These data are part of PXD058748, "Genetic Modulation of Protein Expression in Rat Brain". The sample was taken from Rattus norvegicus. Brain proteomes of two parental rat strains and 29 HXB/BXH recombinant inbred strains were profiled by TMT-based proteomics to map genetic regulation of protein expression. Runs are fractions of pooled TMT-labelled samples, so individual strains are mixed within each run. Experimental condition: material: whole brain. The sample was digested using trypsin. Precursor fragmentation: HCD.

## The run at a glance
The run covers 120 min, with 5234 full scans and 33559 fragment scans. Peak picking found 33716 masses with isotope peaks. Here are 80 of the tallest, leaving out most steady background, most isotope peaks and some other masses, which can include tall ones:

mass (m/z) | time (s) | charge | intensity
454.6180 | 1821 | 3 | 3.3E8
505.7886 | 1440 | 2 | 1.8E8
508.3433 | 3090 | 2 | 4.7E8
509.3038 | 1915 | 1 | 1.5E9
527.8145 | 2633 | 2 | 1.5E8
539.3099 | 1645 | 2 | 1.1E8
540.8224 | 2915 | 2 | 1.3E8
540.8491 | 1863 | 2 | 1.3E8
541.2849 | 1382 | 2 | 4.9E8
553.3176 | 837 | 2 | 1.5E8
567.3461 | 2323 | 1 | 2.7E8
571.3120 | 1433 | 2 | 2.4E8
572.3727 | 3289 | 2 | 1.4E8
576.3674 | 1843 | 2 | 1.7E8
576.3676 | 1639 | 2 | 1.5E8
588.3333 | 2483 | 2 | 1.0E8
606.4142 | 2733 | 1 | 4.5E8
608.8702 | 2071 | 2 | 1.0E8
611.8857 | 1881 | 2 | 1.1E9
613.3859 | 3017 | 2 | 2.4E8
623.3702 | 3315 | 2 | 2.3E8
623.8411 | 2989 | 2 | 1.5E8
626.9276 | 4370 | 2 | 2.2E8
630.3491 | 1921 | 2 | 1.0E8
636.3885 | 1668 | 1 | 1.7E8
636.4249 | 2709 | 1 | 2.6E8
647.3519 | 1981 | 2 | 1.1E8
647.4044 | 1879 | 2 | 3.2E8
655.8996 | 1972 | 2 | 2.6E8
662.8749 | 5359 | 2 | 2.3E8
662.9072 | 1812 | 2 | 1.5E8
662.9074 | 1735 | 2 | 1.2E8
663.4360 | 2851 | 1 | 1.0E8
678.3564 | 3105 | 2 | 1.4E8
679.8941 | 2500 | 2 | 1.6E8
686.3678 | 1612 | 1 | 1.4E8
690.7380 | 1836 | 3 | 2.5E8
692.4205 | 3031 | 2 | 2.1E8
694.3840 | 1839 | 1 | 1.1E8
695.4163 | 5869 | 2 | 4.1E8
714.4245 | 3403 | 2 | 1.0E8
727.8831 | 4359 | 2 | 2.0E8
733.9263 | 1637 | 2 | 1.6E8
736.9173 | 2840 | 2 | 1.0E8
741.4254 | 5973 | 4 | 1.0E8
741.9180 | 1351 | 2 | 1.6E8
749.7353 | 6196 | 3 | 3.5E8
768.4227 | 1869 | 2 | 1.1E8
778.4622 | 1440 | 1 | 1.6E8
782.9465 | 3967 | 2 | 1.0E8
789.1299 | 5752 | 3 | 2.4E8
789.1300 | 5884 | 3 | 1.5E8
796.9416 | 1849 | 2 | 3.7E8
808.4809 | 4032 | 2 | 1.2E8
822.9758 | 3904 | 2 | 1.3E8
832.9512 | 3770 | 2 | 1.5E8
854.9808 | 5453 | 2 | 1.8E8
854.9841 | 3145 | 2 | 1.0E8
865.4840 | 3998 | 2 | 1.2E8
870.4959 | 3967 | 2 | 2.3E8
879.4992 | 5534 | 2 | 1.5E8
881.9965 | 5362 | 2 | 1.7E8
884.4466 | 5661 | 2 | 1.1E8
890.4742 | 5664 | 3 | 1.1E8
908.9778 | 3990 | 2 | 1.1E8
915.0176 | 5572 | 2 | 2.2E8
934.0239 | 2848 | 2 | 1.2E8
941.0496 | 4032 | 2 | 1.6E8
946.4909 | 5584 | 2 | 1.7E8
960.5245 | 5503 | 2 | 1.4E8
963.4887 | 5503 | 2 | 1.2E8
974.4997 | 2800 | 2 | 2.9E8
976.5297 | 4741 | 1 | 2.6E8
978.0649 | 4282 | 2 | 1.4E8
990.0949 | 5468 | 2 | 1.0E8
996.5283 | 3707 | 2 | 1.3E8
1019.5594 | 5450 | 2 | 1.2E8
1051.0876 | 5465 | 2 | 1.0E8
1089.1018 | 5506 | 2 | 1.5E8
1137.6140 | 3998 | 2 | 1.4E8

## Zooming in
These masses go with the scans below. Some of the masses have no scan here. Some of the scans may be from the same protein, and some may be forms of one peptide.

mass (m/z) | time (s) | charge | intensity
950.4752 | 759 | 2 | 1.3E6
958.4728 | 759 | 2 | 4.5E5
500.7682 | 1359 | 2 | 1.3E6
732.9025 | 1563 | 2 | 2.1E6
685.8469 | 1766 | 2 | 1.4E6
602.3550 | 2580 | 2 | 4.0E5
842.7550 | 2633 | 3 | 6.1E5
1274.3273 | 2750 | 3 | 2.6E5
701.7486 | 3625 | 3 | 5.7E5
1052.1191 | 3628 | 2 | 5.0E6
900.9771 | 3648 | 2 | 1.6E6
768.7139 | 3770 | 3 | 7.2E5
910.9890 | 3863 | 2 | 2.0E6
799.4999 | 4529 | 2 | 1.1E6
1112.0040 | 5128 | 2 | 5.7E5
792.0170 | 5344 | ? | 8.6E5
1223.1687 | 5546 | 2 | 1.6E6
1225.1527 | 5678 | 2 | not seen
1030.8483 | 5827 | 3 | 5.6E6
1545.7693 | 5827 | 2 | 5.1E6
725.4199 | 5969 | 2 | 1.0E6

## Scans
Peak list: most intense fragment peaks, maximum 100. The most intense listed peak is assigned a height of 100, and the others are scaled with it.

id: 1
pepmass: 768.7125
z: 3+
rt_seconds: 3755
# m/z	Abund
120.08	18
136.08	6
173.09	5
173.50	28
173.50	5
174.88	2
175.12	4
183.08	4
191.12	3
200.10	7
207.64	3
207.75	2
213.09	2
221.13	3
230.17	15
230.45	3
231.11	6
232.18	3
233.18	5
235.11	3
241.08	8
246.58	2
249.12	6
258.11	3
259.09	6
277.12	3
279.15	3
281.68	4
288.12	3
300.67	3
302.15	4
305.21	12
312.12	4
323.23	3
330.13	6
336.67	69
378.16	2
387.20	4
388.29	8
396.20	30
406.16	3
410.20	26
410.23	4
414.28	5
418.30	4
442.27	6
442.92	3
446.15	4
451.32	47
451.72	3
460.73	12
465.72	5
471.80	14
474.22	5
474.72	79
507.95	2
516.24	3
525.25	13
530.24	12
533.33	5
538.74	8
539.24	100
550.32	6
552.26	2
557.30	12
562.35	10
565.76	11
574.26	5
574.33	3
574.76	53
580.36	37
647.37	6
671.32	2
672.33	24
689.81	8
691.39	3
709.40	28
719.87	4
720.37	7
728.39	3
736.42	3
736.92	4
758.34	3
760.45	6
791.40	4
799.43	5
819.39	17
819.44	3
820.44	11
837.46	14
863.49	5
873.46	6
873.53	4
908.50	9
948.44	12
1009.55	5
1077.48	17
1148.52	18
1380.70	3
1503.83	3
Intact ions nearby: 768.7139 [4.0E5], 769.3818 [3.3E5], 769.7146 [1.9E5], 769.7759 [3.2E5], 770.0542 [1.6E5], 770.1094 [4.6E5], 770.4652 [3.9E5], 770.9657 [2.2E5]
Explained peaks:
539.24,b6++
474.72,b5++
336.67,b3++
574.76,b7++
451.32,y1
580.36,y2
709.40,y3
410.20,b4++
672.33,b3
120.08,immonium F
1148.52,b7
1077.48,b6
819.39,b4
837.46,y4
530.24,b6-H2O++
948.44,b5
305.21,whole tag
557.30,b2
565.76,b7-H2O++
820.44,y4-NH3
562.35,y2-H2O
908.50,y5
689.81,b9-H2O++
241.08,int(EE-H2O)
200.10,int(AQ)
442.27,b1
249.12,int(FT)
231.11,int(FT-H2O)
259.09,int(EE)
330.13,int(EEA)
465.72,b5-H2O++
1009.55,y6
414.28,a1
173.09,int(TA)
312.12,int(EEA-H2O)
410.23,y4-H2O++
281.68,y2-H2O++
791.40,a4
279.15,b2++
691.39,y3-H2O
221.13,int(FT-CO)
277.12,int(FE)
258.11,int(QE)
406.16,int(FEE)
ID: [+304.2071]-HDDFEEAFTAQEEK[+304.2071] (high)

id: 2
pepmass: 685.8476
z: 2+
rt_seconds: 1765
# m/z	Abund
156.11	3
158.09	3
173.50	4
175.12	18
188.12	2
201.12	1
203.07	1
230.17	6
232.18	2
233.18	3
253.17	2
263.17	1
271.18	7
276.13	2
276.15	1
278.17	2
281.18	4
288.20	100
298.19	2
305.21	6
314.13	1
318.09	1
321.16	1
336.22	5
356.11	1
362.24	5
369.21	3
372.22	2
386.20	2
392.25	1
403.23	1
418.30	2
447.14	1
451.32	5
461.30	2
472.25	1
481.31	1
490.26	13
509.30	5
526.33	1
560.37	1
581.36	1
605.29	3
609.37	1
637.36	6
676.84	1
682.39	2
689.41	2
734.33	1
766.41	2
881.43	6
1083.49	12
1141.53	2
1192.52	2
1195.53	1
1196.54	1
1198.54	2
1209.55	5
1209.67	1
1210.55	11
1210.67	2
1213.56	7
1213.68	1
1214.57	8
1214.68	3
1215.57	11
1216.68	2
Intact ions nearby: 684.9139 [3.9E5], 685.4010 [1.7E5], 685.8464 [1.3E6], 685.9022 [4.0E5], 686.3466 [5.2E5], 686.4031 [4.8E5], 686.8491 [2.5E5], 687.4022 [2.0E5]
Explained peaks:
288.20,y2
175.12,y1
490.26,y4
1083.49,b7
271.18,y2-NH3
637.36,b3
881.43,b5
305.21,whole tag
362.24,b1
509.30,b2
158.09,y1-NH3
605.29,y5
766.41,b4
276.13,int(FQ)
386.20,y3-NH3
609.37,a3
203.07,int(DS)
734.33,y6
481.31,a2
447.14,int(EDSD)
403.23,y3
472.25,y4-H2O
318.09,int(DSD)
676.84,precursor-H2O++
ID: [+304.2071]-GFQEDSDIR (high)

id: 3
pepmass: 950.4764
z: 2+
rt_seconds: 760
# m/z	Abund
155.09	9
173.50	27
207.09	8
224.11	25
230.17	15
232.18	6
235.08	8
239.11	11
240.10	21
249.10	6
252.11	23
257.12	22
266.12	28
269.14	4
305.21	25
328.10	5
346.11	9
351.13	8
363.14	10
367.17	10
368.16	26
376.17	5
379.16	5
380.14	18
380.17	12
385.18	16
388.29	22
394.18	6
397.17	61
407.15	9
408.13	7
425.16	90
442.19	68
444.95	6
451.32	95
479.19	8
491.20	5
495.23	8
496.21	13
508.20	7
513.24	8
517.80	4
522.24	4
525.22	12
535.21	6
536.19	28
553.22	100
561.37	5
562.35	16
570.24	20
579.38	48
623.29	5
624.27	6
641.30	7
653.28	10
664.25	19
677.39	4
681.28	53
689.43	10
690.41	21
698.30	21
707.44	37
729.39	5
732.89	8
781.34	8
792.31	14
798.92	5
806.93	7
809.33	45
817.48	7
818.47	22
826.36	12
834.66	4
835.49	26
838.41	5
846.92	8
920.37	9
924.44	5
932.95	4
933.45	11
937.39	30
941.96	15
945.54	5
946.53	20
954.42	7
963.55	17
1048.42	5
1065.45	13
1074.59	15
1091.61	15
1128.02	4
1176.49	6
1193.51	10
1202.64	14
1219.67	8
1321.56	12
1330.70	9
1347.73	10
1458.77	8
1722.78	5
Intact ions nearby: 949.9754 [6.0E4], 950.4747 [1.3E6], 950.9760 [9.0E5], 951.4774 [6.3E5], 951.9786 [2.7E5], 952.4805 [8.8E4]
Explained peaks:
553.22,b4
451.32,y1
425.16,b3
397.17,a3
681.28,b5
579.38,y2
809.33,b6
707.44,y3
937.39,b7
536.19,b4-NH3
266.12,int(HQ)
835.49,y4
305.21,whole tag
224.11,int(NH-CO)
252.11,int(NH)
257.12,int(QQ)
818.47,y4-NH3
690.41,y3-NH3
946.53,y5-NH3
664.25,b5-NH3
963.55,y5
385.18,int(QQQ)
562.35,y2-NH3
1074.59,y6-NH3
1091.61,y6
941.96,precursor-NH3++
792.31,b6-NH3
1202.64,y7-NH3
1065.45,b8
1321.56,b10
380.17,int(NHQ)
525.22,a4
1347.73,y8
1193.51,b9
653.28,a5
689.43,y3-H2O
1330.70,y8-NH3
407.15,b3-H2O
920.37,b7-NH3
1458.77,y9-NH3
1219.67,y7
513.24,int(QQQQ)
781.34,a6
817.48,y4-H2O
806.93,y10++
408.13,b3-NH3
535.21,b4-H2O
1176.49,b9-NH3
394.18,int(HQQ)
561.37,y2-H2O
1048.42,b8-NH3
522.24,int(HQQQ)
ID: [+42.0106]-MNHQQQQQQQQK[+304.2071] (high)

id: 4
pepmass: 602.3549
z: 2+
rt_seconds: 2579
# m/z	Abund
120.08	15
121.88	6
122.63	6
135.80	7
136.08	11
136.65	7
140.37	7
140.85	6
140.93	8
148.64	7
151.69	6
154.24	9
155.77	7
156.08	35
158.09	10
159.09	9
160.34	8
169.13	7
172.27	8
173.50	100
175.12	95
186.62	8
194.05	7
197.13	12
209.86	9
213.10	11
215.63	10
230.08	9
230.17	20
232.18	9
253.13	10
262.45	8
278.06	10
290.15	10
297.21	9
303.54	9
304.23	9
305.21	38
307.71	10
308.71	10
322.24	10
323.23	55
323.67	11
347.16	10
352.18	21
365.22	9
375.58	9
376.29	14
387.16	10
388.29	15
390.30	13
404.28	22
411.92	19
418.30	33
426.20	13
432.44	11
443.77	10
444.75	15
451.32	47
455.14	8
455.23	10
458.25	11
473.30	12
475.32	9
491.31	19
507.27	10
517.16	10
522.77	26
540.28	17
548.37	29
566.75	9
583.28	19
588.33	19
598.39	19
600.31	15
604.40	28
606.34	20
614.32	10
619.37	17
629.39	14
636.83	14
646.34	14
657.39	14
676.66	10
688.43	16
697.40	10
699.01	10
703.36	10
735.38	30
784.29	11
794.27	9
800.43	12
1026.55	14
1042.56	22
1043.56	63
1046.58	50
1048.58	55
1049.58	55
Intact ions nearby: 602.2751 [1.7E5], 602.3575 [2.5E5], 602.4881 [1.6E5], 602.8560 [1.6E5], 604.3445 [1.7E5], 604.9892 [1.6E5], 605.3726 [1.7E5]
Explained peaks:
175.12,y1
305.21,whole tag
604.40,b3
404.28,b1
491.31,b2
583.28,y5-NH3
600.31,y5
376.29,a1
473.30,b2-H2O
800.43,y7
158.09,y1-NH3
290.15,y2
387.16,y3-NH3
ID: [+304.2071]-VSLPVNDR (fairly high)

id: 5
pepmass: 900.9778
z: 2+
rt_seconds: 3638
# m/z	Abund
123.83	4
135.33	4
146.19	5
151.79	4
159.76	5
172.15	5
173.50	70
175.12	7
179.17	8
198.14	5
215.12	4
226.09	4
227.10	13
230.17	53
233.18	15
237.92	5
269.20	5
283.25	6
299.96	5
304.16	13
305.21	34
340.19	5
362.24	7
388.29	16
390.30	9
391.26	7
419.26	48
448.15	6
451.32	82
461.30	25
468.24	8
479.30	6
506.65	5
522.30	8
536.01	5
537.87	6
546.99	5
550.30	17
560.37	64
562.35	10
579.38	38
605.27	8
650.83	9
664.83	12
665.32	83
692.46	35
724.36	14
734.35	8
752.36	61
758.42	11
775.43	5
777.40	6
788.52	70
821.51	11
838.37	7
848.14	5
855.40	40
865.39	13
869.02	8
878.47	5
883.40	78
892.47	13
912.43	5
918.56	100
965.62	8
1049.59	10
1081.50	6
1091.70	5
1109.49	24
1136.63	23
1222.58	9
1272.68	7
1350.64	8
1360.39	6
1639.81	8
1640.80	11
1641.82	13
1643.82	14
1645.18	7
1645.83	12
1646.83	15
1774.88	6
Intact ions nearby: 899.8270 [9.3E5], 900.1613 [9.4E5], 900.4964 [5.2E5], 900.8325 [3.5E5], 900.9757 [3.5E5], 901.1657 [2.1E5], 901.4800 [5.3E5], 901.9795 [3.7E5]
Explained peaks:
918.56,y5
665.32,b3
451.32,y1
883.40,b5
752.36,b4
419.26,b1
855.40,a5
579.38,y2
692.46,y3
305.21,whole tag
1109.49,b7
1136.63,y7
550.30,b2
724.36,a4
227.10,int(PE)
865.39,b5-H2O
892.47,precursor-NH3++
821.51,y4
1049.59,y6
562.35,y2-NH3
1222.58,b8
734.35,b4-H2O
468.24,int(PELQ)
1350.64,b9
522.30,a2
391.26,a1
1081.50,a7
340.19,int(PEL)
ID: [+304.2071]-NMDSMPELQK[+304.2071] (high)

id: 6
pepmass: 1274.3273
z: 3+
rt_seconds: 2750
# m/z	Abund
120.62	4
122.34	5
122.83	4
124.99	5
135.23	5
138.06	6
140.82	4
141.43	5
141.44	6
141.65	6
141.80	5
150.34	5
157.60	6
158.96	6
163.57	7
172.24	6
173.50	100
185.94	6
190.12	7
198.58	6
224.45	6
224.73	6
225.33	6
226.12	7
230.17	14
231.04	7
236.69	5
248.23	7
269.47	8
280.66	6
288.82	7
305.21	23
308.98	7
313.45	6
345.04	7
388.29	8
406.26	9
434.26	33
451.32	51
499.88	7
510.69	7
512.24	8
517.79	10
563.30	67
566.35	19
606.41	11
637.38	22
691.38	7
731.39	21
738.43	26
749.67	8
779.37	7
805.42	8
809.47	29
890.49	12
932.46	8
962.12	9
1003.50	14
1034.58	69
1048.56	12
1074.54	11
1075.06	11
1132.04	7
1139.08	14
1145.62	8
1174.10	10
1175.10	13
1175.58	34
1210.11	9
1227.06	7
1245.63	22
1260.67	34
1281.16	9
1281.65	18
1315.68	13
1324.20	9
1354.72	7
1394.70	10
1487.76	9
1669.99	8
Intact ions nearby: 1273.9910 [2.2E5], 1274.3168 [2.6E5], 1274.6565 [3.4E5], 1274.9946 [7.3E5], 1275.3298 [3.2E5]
Explained peaks:
1034.58,y8
563.30,b2
451.32,y1
1260.67,y10
1175.58,b10
434.26,b1
809.47,y5
738.43,y4
305.21,whole tag
1245.63,b21++
637.38,y3
731.39,b4
566.35,y2
1281.65,b22++ M+1
1139.08,b18++
1003.50,b8
1074.54,b9
517.79,y8++
1281.16,b22++
406.26,a1
1210.11,b20++
932.46,b7
1145.62,y9-H2O
226.12,int(PGA)
ID: [+304.2071]-EEPASGGAATPAAADK[+304.2071]DEAAAAPEPGAATADK[+304.2071] (high)

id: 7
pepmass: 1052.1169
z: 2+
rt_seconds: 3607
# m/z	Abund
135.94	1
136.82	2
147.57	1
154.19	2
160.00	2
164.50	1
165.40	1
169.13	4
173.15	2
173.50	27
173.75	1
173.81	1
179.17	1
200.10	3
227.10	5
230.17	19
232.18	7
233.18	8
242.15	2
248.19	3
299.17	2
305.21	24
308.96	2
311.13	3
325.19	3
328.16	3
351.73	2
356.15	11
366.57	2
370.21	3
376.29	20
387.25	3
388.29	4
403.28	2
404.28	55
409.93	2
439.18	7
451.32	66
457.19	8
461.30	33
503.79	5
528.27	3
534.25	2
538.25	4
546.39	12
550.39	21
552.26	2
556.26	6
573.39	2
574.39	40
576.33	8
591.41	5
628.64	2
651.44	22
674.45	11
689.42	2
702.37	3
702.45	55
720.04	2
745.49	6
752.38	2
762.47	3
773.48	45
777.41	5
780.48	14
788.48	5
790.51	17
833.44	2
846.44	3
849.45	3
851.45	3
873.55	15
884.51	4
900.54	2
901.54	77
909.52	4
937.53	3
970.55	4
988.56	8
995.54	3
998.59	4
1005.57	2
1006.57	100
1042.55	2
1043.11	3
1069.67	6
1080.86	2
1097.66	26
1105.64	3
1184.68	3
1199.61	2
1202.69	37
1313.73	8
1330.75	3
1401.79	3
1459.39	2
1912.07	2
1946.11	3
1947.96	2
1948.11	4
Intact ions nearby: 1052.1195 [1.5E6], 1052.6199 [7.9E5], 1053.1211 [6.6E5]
Explained peaks:
1006.57,y6
901.54,b6
451.32,y1
404.28,b1
702.45,b4
773.48,b5
574.39,b3
1202.69,y8
461.30,b2
1097.66,b8
305.21,whole tag
651.44,y3
550.39,y2
376.29,a1
873.55,a6
780.48,y4
546.39,a3
356.15,int(PEE)
674.45,a4
988.56,y6-H2O
457.19,int(PEET)
1313.73,y9-NH3
1069.67,a8
556.26,int(PEETV)
745.49,a5
227.10,int(PE)
909.52,y5
998.59,b7
884.51,b6-NH3
370.21,int(GLQA)
762.47,y4-H2O
1184.68,y8-H2O
328.16,int(QAQ)
1401.79,y10
1105.64,y7
200.10,int(QA)
325.19,int(QPV)
1043.11,precursor-H2O++
1330.75,y9
299.17,int(GLQ)
552.26,int(PVPEE)
242.15,int(LQ)
ID: [+304.2071]-VGLQAQPVPEETVK[+304.2071] (high)

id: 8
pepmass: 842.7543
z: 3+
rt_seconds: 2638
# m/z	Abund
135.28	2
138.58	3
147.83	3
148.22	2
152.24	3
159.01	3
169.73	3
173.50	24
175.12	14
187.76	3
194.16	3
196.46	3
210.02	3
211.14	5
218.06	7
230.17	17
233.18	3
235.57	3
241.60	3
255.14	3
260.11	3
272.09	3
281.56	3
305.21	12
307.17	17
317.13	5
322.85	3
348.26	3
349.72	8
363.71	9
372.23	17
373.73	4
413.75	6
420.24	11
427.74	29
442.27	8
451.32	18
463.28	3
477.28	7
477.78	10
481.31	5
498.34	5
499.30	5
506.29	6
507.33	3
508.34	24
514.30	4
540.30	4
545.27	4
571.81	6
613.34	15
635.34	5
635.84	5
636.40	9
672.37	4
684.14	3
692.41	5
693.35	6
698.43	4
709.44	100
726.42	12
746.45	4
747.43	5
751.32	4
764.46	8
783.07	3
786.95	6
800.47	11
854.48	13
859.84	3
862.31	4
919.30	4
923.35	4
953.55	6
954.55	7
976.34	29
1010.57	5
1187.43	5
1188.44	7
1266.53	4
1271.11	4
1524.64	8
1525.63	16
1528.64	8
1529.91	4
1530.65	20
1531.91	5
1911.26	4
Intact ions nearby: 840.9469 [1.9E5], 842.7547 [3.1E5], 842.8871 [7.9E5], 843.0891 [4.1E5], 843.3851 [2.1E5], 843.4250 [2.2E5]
Explained peaks:
427.74,b5++
508.34,y2
451.32,y1
307.17,b3++
613.34,b3
854.48,b5
726.42,b4
305.21,whole tag
363.71,b4++
636.40,y3
764.46,y4
442.27,b1
477.28,b6++
954.55,b6 M+1
953.55,b6
747.43,y4-NH3
635.84,b9++ M+1
635.34,b9++
317.13,int(VGC[+57.0215])
499.30,b2
1010.57,b7
698.43,a4
746.45,y4-H2O
ID: [+304.2071]-HGNIQVGC[+57.0215]VDC[+57.0215]SMQQGK[+304.2071] (high)

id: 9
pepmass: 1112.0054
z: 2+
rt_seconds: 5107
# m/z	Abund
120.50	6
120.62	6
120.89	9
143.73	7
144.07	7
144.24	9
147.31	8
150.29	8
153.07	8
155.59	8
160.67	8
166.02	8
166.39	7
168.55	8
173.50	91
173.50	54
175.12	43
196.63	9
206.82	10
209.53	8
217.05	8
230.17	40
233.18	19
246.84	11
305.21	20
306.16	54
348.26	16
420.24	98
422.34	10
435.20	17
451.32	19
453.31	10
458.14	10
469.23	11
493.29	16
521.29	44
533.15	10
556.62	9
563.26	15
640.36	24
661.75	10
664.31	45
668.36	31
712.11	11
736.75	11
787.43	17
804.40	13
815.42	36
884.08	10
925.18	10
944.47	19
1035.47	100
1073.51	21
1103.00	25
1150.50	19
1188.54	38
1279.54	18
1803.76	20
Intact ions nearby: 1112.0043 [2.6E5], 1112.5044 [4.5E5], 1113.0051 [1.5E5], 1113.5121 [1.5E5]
Explained peaks:
1035.47,y8
420.24,b1
306.16,y2
521.29,b2
175.12,y1
1188.54,b7
815.42,b4
668.36,b3
1103.00,precursor-H2O++
640.36,a3
1073.51,b6
305.21,whole tag
1803.76,y14
944.47,b5
1150.50,y9
1279.54,y10
435.20,y3
787.43,a4
493.29,a2
563.26,y4
804.40,y6
ID: [+304.2071]-DTFFEEDAC[+57.0215]QLQEMR (high)

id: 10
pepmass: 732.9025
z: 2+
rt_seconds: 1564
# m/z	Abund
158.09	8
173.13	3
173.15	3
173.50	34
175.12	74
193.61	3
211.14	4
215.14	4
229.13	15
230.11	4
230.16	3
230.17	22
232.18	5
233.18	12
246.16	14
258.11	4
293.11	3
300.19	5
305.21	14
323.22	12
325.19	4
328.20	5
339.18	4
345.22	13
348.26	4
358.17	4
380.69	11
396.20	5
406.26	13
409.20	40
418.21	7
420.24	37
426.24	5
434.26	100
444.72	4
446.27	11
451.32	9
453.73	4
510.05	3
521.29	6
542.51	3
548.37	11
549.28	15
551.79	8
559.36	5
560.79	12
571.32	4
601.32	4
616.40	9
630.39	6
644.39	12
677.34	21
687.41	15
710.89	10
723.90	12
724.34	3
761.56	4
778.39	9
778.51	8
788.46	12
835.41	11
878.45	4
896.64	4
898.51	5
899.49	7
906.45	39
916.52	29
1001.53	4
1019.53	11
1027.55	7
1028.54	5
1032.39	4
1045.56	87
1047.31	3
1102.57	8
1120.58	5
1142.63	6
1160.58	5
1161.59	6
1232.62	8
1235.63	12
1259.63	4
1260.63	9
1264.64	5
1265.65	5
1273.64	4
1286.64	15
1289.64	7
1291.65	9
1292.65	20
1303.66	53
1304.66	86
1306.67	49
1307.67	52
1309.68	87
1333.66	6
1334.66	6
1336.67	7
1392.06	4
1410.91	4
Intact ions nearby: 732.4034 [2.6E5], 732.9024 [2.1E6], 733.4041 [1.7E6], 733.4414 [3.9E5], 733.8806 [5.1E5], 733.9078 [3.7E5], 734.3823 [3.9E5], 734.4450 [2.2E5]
Explained peaks:
1045.56,y10
175.12,y1
906.45,b6
420.24,b1
916.52,y9
677.34,b3
229.13,y2-NH3
687.41,y7
549.28,b2
305.21,whole tag
246.16,y2
345.22,y3
788.46,y8
723.90,precursor-H2O++
1019.53,b7
446.27,y4
835.41,b5
778.39,b4
158.09,y1-NH3
1102.57,b8-H2O
899.49,y9-NH3
1027.55,y10-H2O
630.39,y6
521.29,a2
898.51,y9-H2O
559.36,y5
1120.58,b8
328.20,y3-NH3
1028.54,y10-NH3
878.45,a6
358.17,int(QTGA)
230.11,int(TGA)
ID: [+304.2071]-DEQTGAITVAR (high)

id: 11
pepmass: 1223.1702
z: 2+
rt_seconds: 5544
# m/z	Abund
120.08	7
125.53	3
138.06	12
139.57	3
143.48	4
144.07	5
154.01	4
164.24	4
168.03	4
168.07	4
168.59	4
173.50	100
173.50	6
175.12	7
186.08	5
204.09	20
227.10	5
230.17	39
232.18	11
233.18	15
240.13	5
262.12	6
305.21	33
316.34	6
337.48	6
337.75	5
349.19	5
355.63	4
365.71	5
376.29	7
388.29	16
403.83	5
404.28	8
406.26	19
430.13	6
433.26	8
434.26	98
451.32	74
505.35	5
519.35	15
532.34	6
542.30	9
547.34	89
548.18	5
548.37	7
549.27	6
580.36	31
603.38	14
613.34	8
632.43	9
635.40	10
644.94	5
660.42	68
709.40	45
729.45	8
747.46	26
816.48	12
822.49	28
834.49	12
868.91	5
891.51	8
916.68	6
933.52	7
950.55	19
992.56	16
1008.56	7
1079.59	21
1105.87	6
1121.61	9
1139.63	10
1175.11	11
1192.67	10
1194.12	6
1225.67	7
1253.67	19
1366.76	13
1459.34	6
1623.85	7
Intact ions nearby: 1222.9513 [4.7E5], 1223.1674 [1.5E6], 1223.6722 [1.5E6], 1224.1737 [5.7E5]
Explained peaks:
434.26,b1
547.34,b2
451.32,y1
660.42,b3
709.40,y3
305.21,whole tag
580.36,y2
822.49,y4
747.46,b4
1079.59,y6
950.55,y5
406.26,a1
1253.67,b9
992.56,b7
519.35,a2
1366.76,b10
834.49,b5
816.48,b5-H2O
1192.67,y7
1139.63,b8
1121.61,b8-H2O
632.43,a3
891.51,b6
729.45,b4-H2O
1623.85,b12
933.52,y5-NH3
120.08,immonium F
1225.67,a9
262.12,int(FN)
ID: [+304.2071]-ELISSGTFNIEQIEEK[+304.2071] (high)

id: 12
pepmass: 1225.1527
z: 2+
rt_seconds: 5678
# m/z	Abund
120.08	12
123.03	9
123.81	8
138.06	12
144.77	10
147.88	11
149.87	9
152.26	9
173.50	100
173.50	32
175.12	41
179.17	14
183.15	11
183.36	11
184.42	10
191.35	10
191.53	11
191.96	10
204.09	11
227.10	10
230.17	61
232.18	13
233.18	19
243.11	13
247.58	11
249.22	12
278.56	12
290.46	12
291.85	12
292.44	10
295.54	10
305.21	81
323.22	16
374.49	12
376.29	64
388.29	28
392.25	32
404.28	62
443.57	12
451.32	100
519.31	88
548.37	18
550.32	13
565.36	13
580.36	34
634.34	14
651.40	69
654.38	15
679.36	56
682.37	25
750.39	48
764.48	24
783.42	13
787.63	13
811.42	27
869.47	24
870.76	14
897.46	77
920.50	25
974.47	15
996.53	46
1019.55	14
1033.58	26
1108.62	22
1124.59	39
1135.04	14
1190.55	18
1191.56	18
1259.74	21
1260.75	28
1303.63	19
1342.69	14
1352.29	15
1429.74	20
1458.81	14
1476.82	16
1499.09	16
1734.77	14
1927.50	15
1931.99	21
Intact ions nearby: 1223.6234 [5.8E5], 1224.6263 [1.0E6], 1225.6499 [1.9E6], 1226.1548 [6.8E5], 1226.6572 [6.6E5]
Explained peaks:
519.31,b2
305.21,whole tag
376.29,a1
404.28,b1
175.12,y1
1260.75,y10 M+1
811.42,b4
1033.58,y8
682.37,b3
920.50,y7
1259.74,y10
1303.63,b8
1191.56,b7 M+1
1190.55,b7
654.38,a3
974.47,b5
1458.81,y12-NH3
783.42,a4
ID: [+304.2071]-VDYEYSELLLYQNQVLR (high)
Further peaks fit a co-eluting peptide: [+304.2071]-STGEAFVQFASQEIAEK[+304.2071] [z=2] - y1 451.32, b3 550.32, y2 580.36, y3 651.40, b4 679.36, b5 750.39, y4 764.48, b6 897.46, b7 996.53, y7 1108.62, b8 1124.59, b10 1342.69, b11 1429.74

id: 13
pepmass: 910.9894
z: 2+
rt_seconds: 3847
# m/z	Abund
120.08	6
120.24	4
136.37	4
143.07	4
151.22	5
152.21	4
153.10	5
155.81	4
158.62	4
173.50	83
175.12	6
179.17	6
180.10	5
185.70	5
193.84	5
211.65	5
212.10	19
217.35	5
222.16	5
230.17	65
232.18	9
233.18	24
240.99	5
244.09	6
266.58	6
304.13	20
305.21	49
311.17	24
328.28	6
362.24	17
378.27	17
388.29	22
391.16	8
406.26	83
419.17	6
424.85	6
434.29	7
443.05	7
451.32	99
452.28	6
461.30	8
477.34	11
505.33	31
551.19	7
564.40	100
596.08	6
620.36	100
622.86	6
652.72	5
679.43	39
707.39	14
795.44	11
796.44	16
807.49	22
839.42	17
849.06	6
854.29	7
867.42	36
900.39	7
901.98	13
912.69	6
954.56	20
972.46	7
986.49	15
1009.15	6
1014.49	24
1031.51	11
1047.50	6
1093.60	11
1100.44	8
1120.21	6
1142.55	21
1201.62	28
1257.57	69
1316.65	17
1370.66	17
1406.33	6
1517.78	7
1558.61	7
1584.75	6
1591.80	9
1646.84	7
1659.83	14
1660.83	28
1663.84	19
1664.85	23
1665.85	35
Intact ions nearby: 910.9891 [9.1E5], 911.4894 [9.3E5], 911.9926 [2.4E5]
Explained peaks:
564.40,y2
620.36,b3
451.32,y1
406.26,b1
1257.57,b8
305.21,whole tag
679.43,y3
867.42,b5
505.33,b2
1201.62,y7
1014.49,b6
807.49,y4
1142.55,b7
954.56,y5
1370.66,b9
1316.65,y8
378.27,a1
839.42,a5
986.49,a6
707.39,b4
901.98,precursor-H2O++
477.34,a2
391.16,int(FQD)
434.29,y1-NH3
551.19,int(C[+57.0215]FQD)
244.09,int(QD)
120.08,immonium F
ID: [+304.2071]-TVDSC[+57.0215]FQDLK[+304.2071] (high)

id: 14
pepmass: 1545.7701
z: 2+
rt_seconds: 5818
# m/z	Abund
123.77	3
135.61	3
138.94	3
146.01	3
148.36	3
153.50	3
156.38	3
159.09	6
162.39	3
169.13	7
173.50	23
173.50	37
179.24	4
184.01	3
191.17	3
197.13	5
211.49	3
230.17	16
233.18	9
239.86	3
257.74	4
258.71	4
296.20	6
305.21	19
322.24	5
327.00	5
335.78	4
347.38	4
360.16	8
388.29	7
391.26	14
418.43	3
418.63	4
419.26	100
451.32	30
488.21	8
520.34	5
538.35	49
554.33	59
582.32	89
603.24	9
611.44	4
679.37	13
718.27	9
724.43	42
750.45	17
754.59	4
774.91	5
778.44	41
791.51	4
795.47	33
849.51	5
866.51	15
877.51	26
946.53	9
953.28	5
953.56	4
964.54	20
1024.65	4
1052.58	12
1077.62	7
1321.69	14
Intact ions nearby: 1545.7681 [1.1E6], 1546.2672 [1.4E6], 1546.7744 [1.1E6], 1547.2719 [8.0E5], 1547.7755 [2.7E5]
Explained peaks:
419.26,b1
582.32,b2
554.33,a2
538.35,y2
724.43,y3
778.44,b4
795.47,y4
451.32,y1
877.51,b5
964.54,b6
305.21,whole tag
750.45,a4
866.51,y5
1321.69,b9
391.26,a1
679.37,b3
1052.58,y6
718.27,int(PFDQDD)
603.24,int(PFDQD)
946.53,b6-H2O
360.16,int(DPF)
488.21,int(PFDQ)
169.13,int(PV-CO)
1077.62,b7
296.20,int(PVV)
159.09,immonium W
197.13,int(PV)
849.51,a5
520.34,y2-H2O
ID: [+304.2071]-NYPVVSIEDPFDQDDWAAWSK[+304.2071] (high)

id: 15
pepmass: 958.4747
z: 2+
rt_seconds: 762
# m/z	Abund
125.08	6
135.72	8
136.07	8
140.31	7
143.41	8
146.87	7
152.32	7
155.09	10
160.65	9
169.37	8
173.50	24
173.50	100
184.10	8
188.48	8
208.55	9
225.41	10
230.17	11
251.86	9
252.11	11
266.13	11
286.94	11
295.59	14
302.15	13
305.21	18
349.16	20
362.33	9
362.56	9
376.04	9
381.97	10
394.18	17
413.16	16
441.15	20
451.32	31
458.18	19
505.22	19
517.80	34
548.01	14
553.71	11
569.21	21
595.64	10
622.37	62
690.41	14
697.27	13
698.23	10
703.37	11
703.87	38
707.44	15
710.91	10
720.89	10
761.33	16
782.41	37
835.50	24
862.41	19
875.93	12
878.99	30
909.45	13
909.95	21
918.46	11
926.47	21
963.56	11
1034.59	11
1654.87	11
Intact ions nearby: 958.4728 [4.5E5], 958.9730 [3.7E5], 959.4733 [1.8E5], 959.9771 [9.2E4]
Against scan 3, the neutral mass is about 16.00 Da heavier. Recurring here: scan 3's y1, y3, y4 and y5. Shifted by that mass: that scan's b3 to 441.15, b4 to 569.21, b5 to 697.27.
Explained peaks:
451.32,y1
835.50,y4
569.21,b4
926.47,precursor-CH4SO++
441.15,b3
505.22,b4-CH4SO
305.21,whole tag
413.16,a3
761.33,b6-CH4SO
707.44,y3
690.41,y3-NH3
697.27,b5
963.56,y5
ID: [+42.0106]-M[+15.9949]NHQQQQQQQQK[+304.2071] (high)

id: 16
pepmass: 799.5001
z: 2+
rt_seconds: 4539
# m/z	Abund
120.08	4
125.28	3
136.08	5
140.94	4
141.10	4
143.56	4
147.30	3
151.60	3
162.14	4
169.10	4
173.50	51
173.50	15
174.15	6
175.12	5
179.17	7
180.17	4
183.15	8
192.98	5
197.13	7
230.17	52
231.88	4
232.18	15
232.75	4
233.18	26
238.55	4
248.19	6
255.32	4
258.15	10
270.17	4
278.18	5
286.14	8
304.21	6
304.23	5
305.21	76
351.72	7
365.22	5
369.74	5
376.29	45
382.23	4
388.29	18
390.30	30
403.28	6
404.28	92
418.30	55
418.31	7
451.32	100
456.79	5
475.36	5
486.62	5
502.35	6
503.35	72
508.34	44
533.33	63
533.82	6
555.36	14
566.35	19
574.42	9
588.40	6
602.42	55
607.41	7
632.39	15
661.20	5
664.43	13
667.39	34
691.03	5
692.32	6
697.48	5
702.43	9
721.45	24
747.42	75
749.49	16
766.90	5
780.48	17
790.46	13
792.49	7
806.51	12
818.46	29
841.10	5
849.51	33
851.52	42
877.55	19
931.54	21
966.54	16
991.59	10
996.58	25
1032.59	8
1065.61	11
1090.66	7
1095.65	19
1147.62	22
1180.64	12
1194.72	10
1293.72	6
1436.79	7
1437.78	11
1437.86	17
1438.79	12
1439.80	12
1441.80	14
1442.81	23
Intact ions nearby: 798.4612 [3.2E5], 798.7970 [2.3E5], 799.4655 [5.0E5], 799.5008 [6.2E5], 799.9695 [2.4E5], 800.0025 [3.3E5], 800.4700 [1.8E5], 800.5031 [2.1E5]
Explained peaks:
451.32,y1
404.28,b1
305.21,whole tag
503.35,b2
602.42,b3
376.29,a1
508.34,y2
849.51,y7
996.58,y8
721.45,y5
877.55,b6
1095.65,y9
749.49,b4
664.43,y4
806.51,b5
1194.72,y10
991.59,b8
574.42,a3
1090.66,b9
607.41,y3
792.49,y6
475.36,a2
120.08,immonium F
ID: [+304.2071]-VVVFGAGGVGK[+304.2071] (high)

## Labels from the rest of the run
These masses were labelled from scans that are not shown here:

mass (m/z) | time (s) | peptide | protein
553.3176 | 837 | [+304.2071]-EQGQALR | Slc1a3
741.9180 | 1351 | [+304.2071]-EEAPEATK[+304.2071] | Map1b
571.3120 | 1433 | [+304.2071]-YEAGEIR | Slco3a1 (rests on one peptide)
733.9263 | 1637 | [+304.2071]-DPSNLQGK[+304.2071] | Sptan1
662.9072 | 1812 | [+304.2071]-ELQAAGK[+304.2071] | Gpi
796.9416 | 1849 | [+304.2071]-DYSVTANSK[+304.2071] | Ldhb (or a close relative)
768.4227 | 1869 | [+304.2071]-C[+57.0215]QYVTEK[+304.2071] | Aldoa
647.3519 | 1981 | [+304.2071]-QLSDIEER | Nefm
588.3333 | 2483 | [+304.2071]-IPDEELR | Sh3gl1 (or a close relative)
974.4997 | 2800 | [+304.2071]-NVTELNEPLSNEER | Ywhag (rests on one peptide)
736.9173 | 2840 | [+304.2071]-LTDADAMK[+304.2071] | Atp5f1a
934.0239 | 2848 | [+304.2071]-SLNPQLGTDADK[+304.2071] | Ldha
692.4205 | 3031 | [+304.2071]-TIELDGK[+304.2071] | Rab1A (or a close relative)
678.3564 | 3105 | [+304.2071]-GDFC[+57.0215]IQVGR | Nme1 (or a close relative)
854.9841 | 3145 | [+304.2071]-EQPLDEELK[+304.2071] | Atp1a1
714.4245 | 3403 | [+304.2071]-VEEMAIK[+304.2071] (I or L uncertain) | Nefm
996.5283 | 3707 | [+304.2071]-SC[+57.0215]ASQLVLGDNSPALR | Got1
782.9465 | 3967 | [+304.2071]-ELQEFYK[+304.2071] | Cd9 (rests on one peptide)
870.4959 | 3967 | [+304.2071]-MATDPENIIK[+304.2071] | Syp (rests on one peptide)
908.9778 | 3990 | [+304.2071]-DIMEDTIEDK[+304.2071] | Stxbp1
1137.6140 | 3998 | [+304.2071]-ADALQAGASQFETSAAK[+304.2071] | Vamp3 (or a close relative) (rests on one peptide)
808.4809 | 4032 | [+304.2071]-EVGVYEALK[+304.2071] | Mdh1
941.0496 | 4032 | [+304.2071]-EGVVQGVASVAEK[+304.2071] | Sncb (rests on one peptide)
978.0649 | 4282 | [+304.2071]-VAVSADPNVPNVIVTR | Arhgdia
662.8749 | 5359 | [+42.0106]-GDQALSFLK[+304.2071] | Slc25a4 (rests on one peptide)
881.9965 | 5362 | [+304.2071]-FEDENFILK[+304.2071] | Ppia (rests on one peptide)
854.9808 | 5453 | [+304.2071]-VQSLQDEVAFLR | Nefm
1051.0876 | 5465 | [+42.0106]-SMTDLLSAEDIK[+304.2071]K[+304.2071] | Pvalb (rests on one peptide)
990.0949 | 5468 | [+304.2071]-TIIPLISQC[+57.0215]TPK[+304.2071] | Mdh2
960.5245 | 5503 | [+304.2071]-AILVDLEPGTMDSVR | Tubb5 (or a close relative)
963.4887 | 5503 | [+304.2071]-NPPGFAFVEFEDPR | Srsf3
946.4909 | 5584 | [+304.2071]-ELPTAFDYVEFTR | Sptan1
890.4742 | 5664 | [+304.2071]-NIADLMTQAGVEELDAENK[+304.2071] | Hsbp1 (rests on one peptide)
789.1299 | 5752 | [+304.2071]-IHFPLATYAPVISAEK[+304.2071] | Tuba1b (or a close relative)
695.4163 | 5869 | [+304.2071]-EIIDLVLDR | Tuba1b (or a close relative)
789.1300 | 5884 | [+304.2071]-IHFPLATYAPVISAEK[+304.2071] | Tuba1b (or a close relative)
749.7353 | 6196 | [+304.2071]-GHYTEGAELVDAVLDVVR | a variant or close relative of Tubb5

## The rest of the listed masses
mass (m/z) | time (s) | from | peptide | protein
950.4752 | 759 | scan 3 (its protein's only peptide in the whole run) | [+42.0106]-MNHQQQQQQQQK[+304.2071] | Usp7 (rests on one peptide)
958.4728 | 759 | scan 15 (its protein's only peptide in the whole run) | [+42.0106]-M[+15.9949]NHQQQQQQQQK[+304.2071] | Usp7 (rests on one peptide)
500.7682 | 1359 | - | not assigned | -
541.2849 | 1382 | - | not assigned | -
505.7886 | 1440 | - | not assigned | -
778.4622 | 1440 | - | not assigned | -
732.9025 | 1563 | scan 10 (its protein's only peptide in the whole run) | [+304.2071]-DEQTGAITVAR | Mpp7 (rests on one peptide)
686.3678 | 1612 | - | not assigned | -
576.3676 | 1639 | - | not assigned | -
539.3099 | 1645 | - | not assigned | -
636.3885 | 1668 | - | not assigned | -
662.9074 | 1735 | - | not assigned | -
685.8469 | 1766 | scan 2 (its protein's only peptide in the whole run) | [+304.2071]-GFQEDSDIR | Atp13a1 (rests on one peptide)
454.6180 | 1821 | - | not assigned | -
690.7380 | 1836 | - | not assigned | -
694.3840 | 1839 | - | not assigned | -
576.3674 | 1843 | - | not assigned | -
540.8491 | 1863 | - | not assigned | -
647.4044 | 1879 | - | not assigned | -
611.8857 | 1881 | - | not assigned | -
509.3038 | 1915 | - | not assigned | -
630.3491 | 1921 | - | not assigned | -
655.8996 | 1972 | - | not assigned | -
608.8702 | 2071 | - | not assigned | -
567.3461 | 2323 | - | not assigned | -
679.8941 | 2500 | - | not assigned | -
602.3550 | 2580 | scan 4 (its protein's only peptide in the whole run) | [+304.2071]-VSLPVNDR | Wdfy3 (rests on one peptide)
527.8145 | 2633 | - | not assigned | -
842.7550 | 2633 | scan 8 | [+304.2071]-HGNIQVGC[+57.0215]VDC[+57.0215]SMQQGK[+304.2071] | Dmxl1
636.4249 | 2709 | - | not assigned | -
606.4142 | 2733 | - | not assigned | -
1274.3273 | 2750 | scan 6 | [+304.2071]-EEPASGGAATPAAADK[+304.2071]DEAAAAPEPGAATADK[+304.2071] | Marcks
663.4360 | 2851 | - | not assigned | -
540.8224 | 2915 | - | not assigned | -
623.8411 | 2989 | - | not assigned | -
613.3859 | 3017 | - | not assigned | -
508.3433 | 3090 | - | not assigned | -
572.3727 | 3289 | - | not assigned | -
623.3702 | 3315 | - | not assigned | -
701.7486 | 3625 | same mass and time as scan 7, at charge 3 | [+304.2071]-VGLQAQPVPEETVK[+304.2071] | Ank3
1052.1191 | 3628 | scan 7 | [+304.2071]-VGLQAQPVPEETVK[+304.2071] | Ank3
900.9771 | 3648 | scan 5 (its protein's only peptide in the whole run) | [+304.2071]-NMDSMPELQK[+304.2071] | Upf1 (rests on one peptide)
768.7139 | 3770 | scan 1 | [+304.2071]-HDDFEEAFTAQEEK[+304.2071] | Spta1
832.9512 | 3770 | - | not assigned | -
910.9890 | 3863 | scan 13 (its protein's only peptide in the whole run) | [+304.2071]-TVDSC[+57.0215]FQDLK[+304.2071] | Lztfl1 (rests on one peptide)
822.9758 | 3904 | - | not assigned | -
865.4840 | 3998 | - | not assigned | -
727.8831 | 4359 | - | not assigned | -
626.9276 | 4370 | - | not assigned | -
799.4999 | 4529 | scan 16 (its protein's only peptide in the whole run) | [+304.2071]-VVVFGAGGVGK[+304.2071] | Diras1 (rests on one peptide)
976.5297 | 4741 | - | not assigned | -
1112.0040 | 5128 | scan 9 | [+304.2071]-DTFFEEDAC[+57.0215]QLQEMR | Mtcl3
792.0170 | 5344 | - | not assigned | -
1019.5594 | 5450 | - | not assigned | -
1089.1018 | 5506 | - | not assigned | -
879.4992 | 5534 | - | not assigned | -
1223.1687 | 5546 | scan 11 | [+304.2071]-ELISSGTFNIEQIEEK[+304.2071] | Spta1
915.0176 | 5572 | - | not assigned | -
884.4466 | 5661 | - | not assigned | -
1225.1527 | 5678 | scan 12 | [+304.2071]-VDYEYSELLLYQNQVLR | Naa15
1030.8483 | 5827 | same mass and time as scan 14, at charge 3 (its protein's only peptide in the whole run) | [+304.2071]-NYPVVSIEDPFDQDDWAAWSK[+304.2071] | Eno2 (rests on one peptide)
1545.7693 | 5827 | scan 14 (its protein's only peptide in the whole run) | [+304.2071]-NYPVVSIEDPFDQDDWAAWSK[+304.2071] | Eno2 (rests on one peptide)
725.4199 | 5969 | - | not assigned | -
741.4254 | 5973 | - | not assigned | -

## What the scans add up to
- Scans 1 and 11: 2 peptides of Spectrin alpha chain, erythrocytic 1 (Spta1, D4A678). These scans cover residues 516-529 and 1670-1685 of its 2415 residues.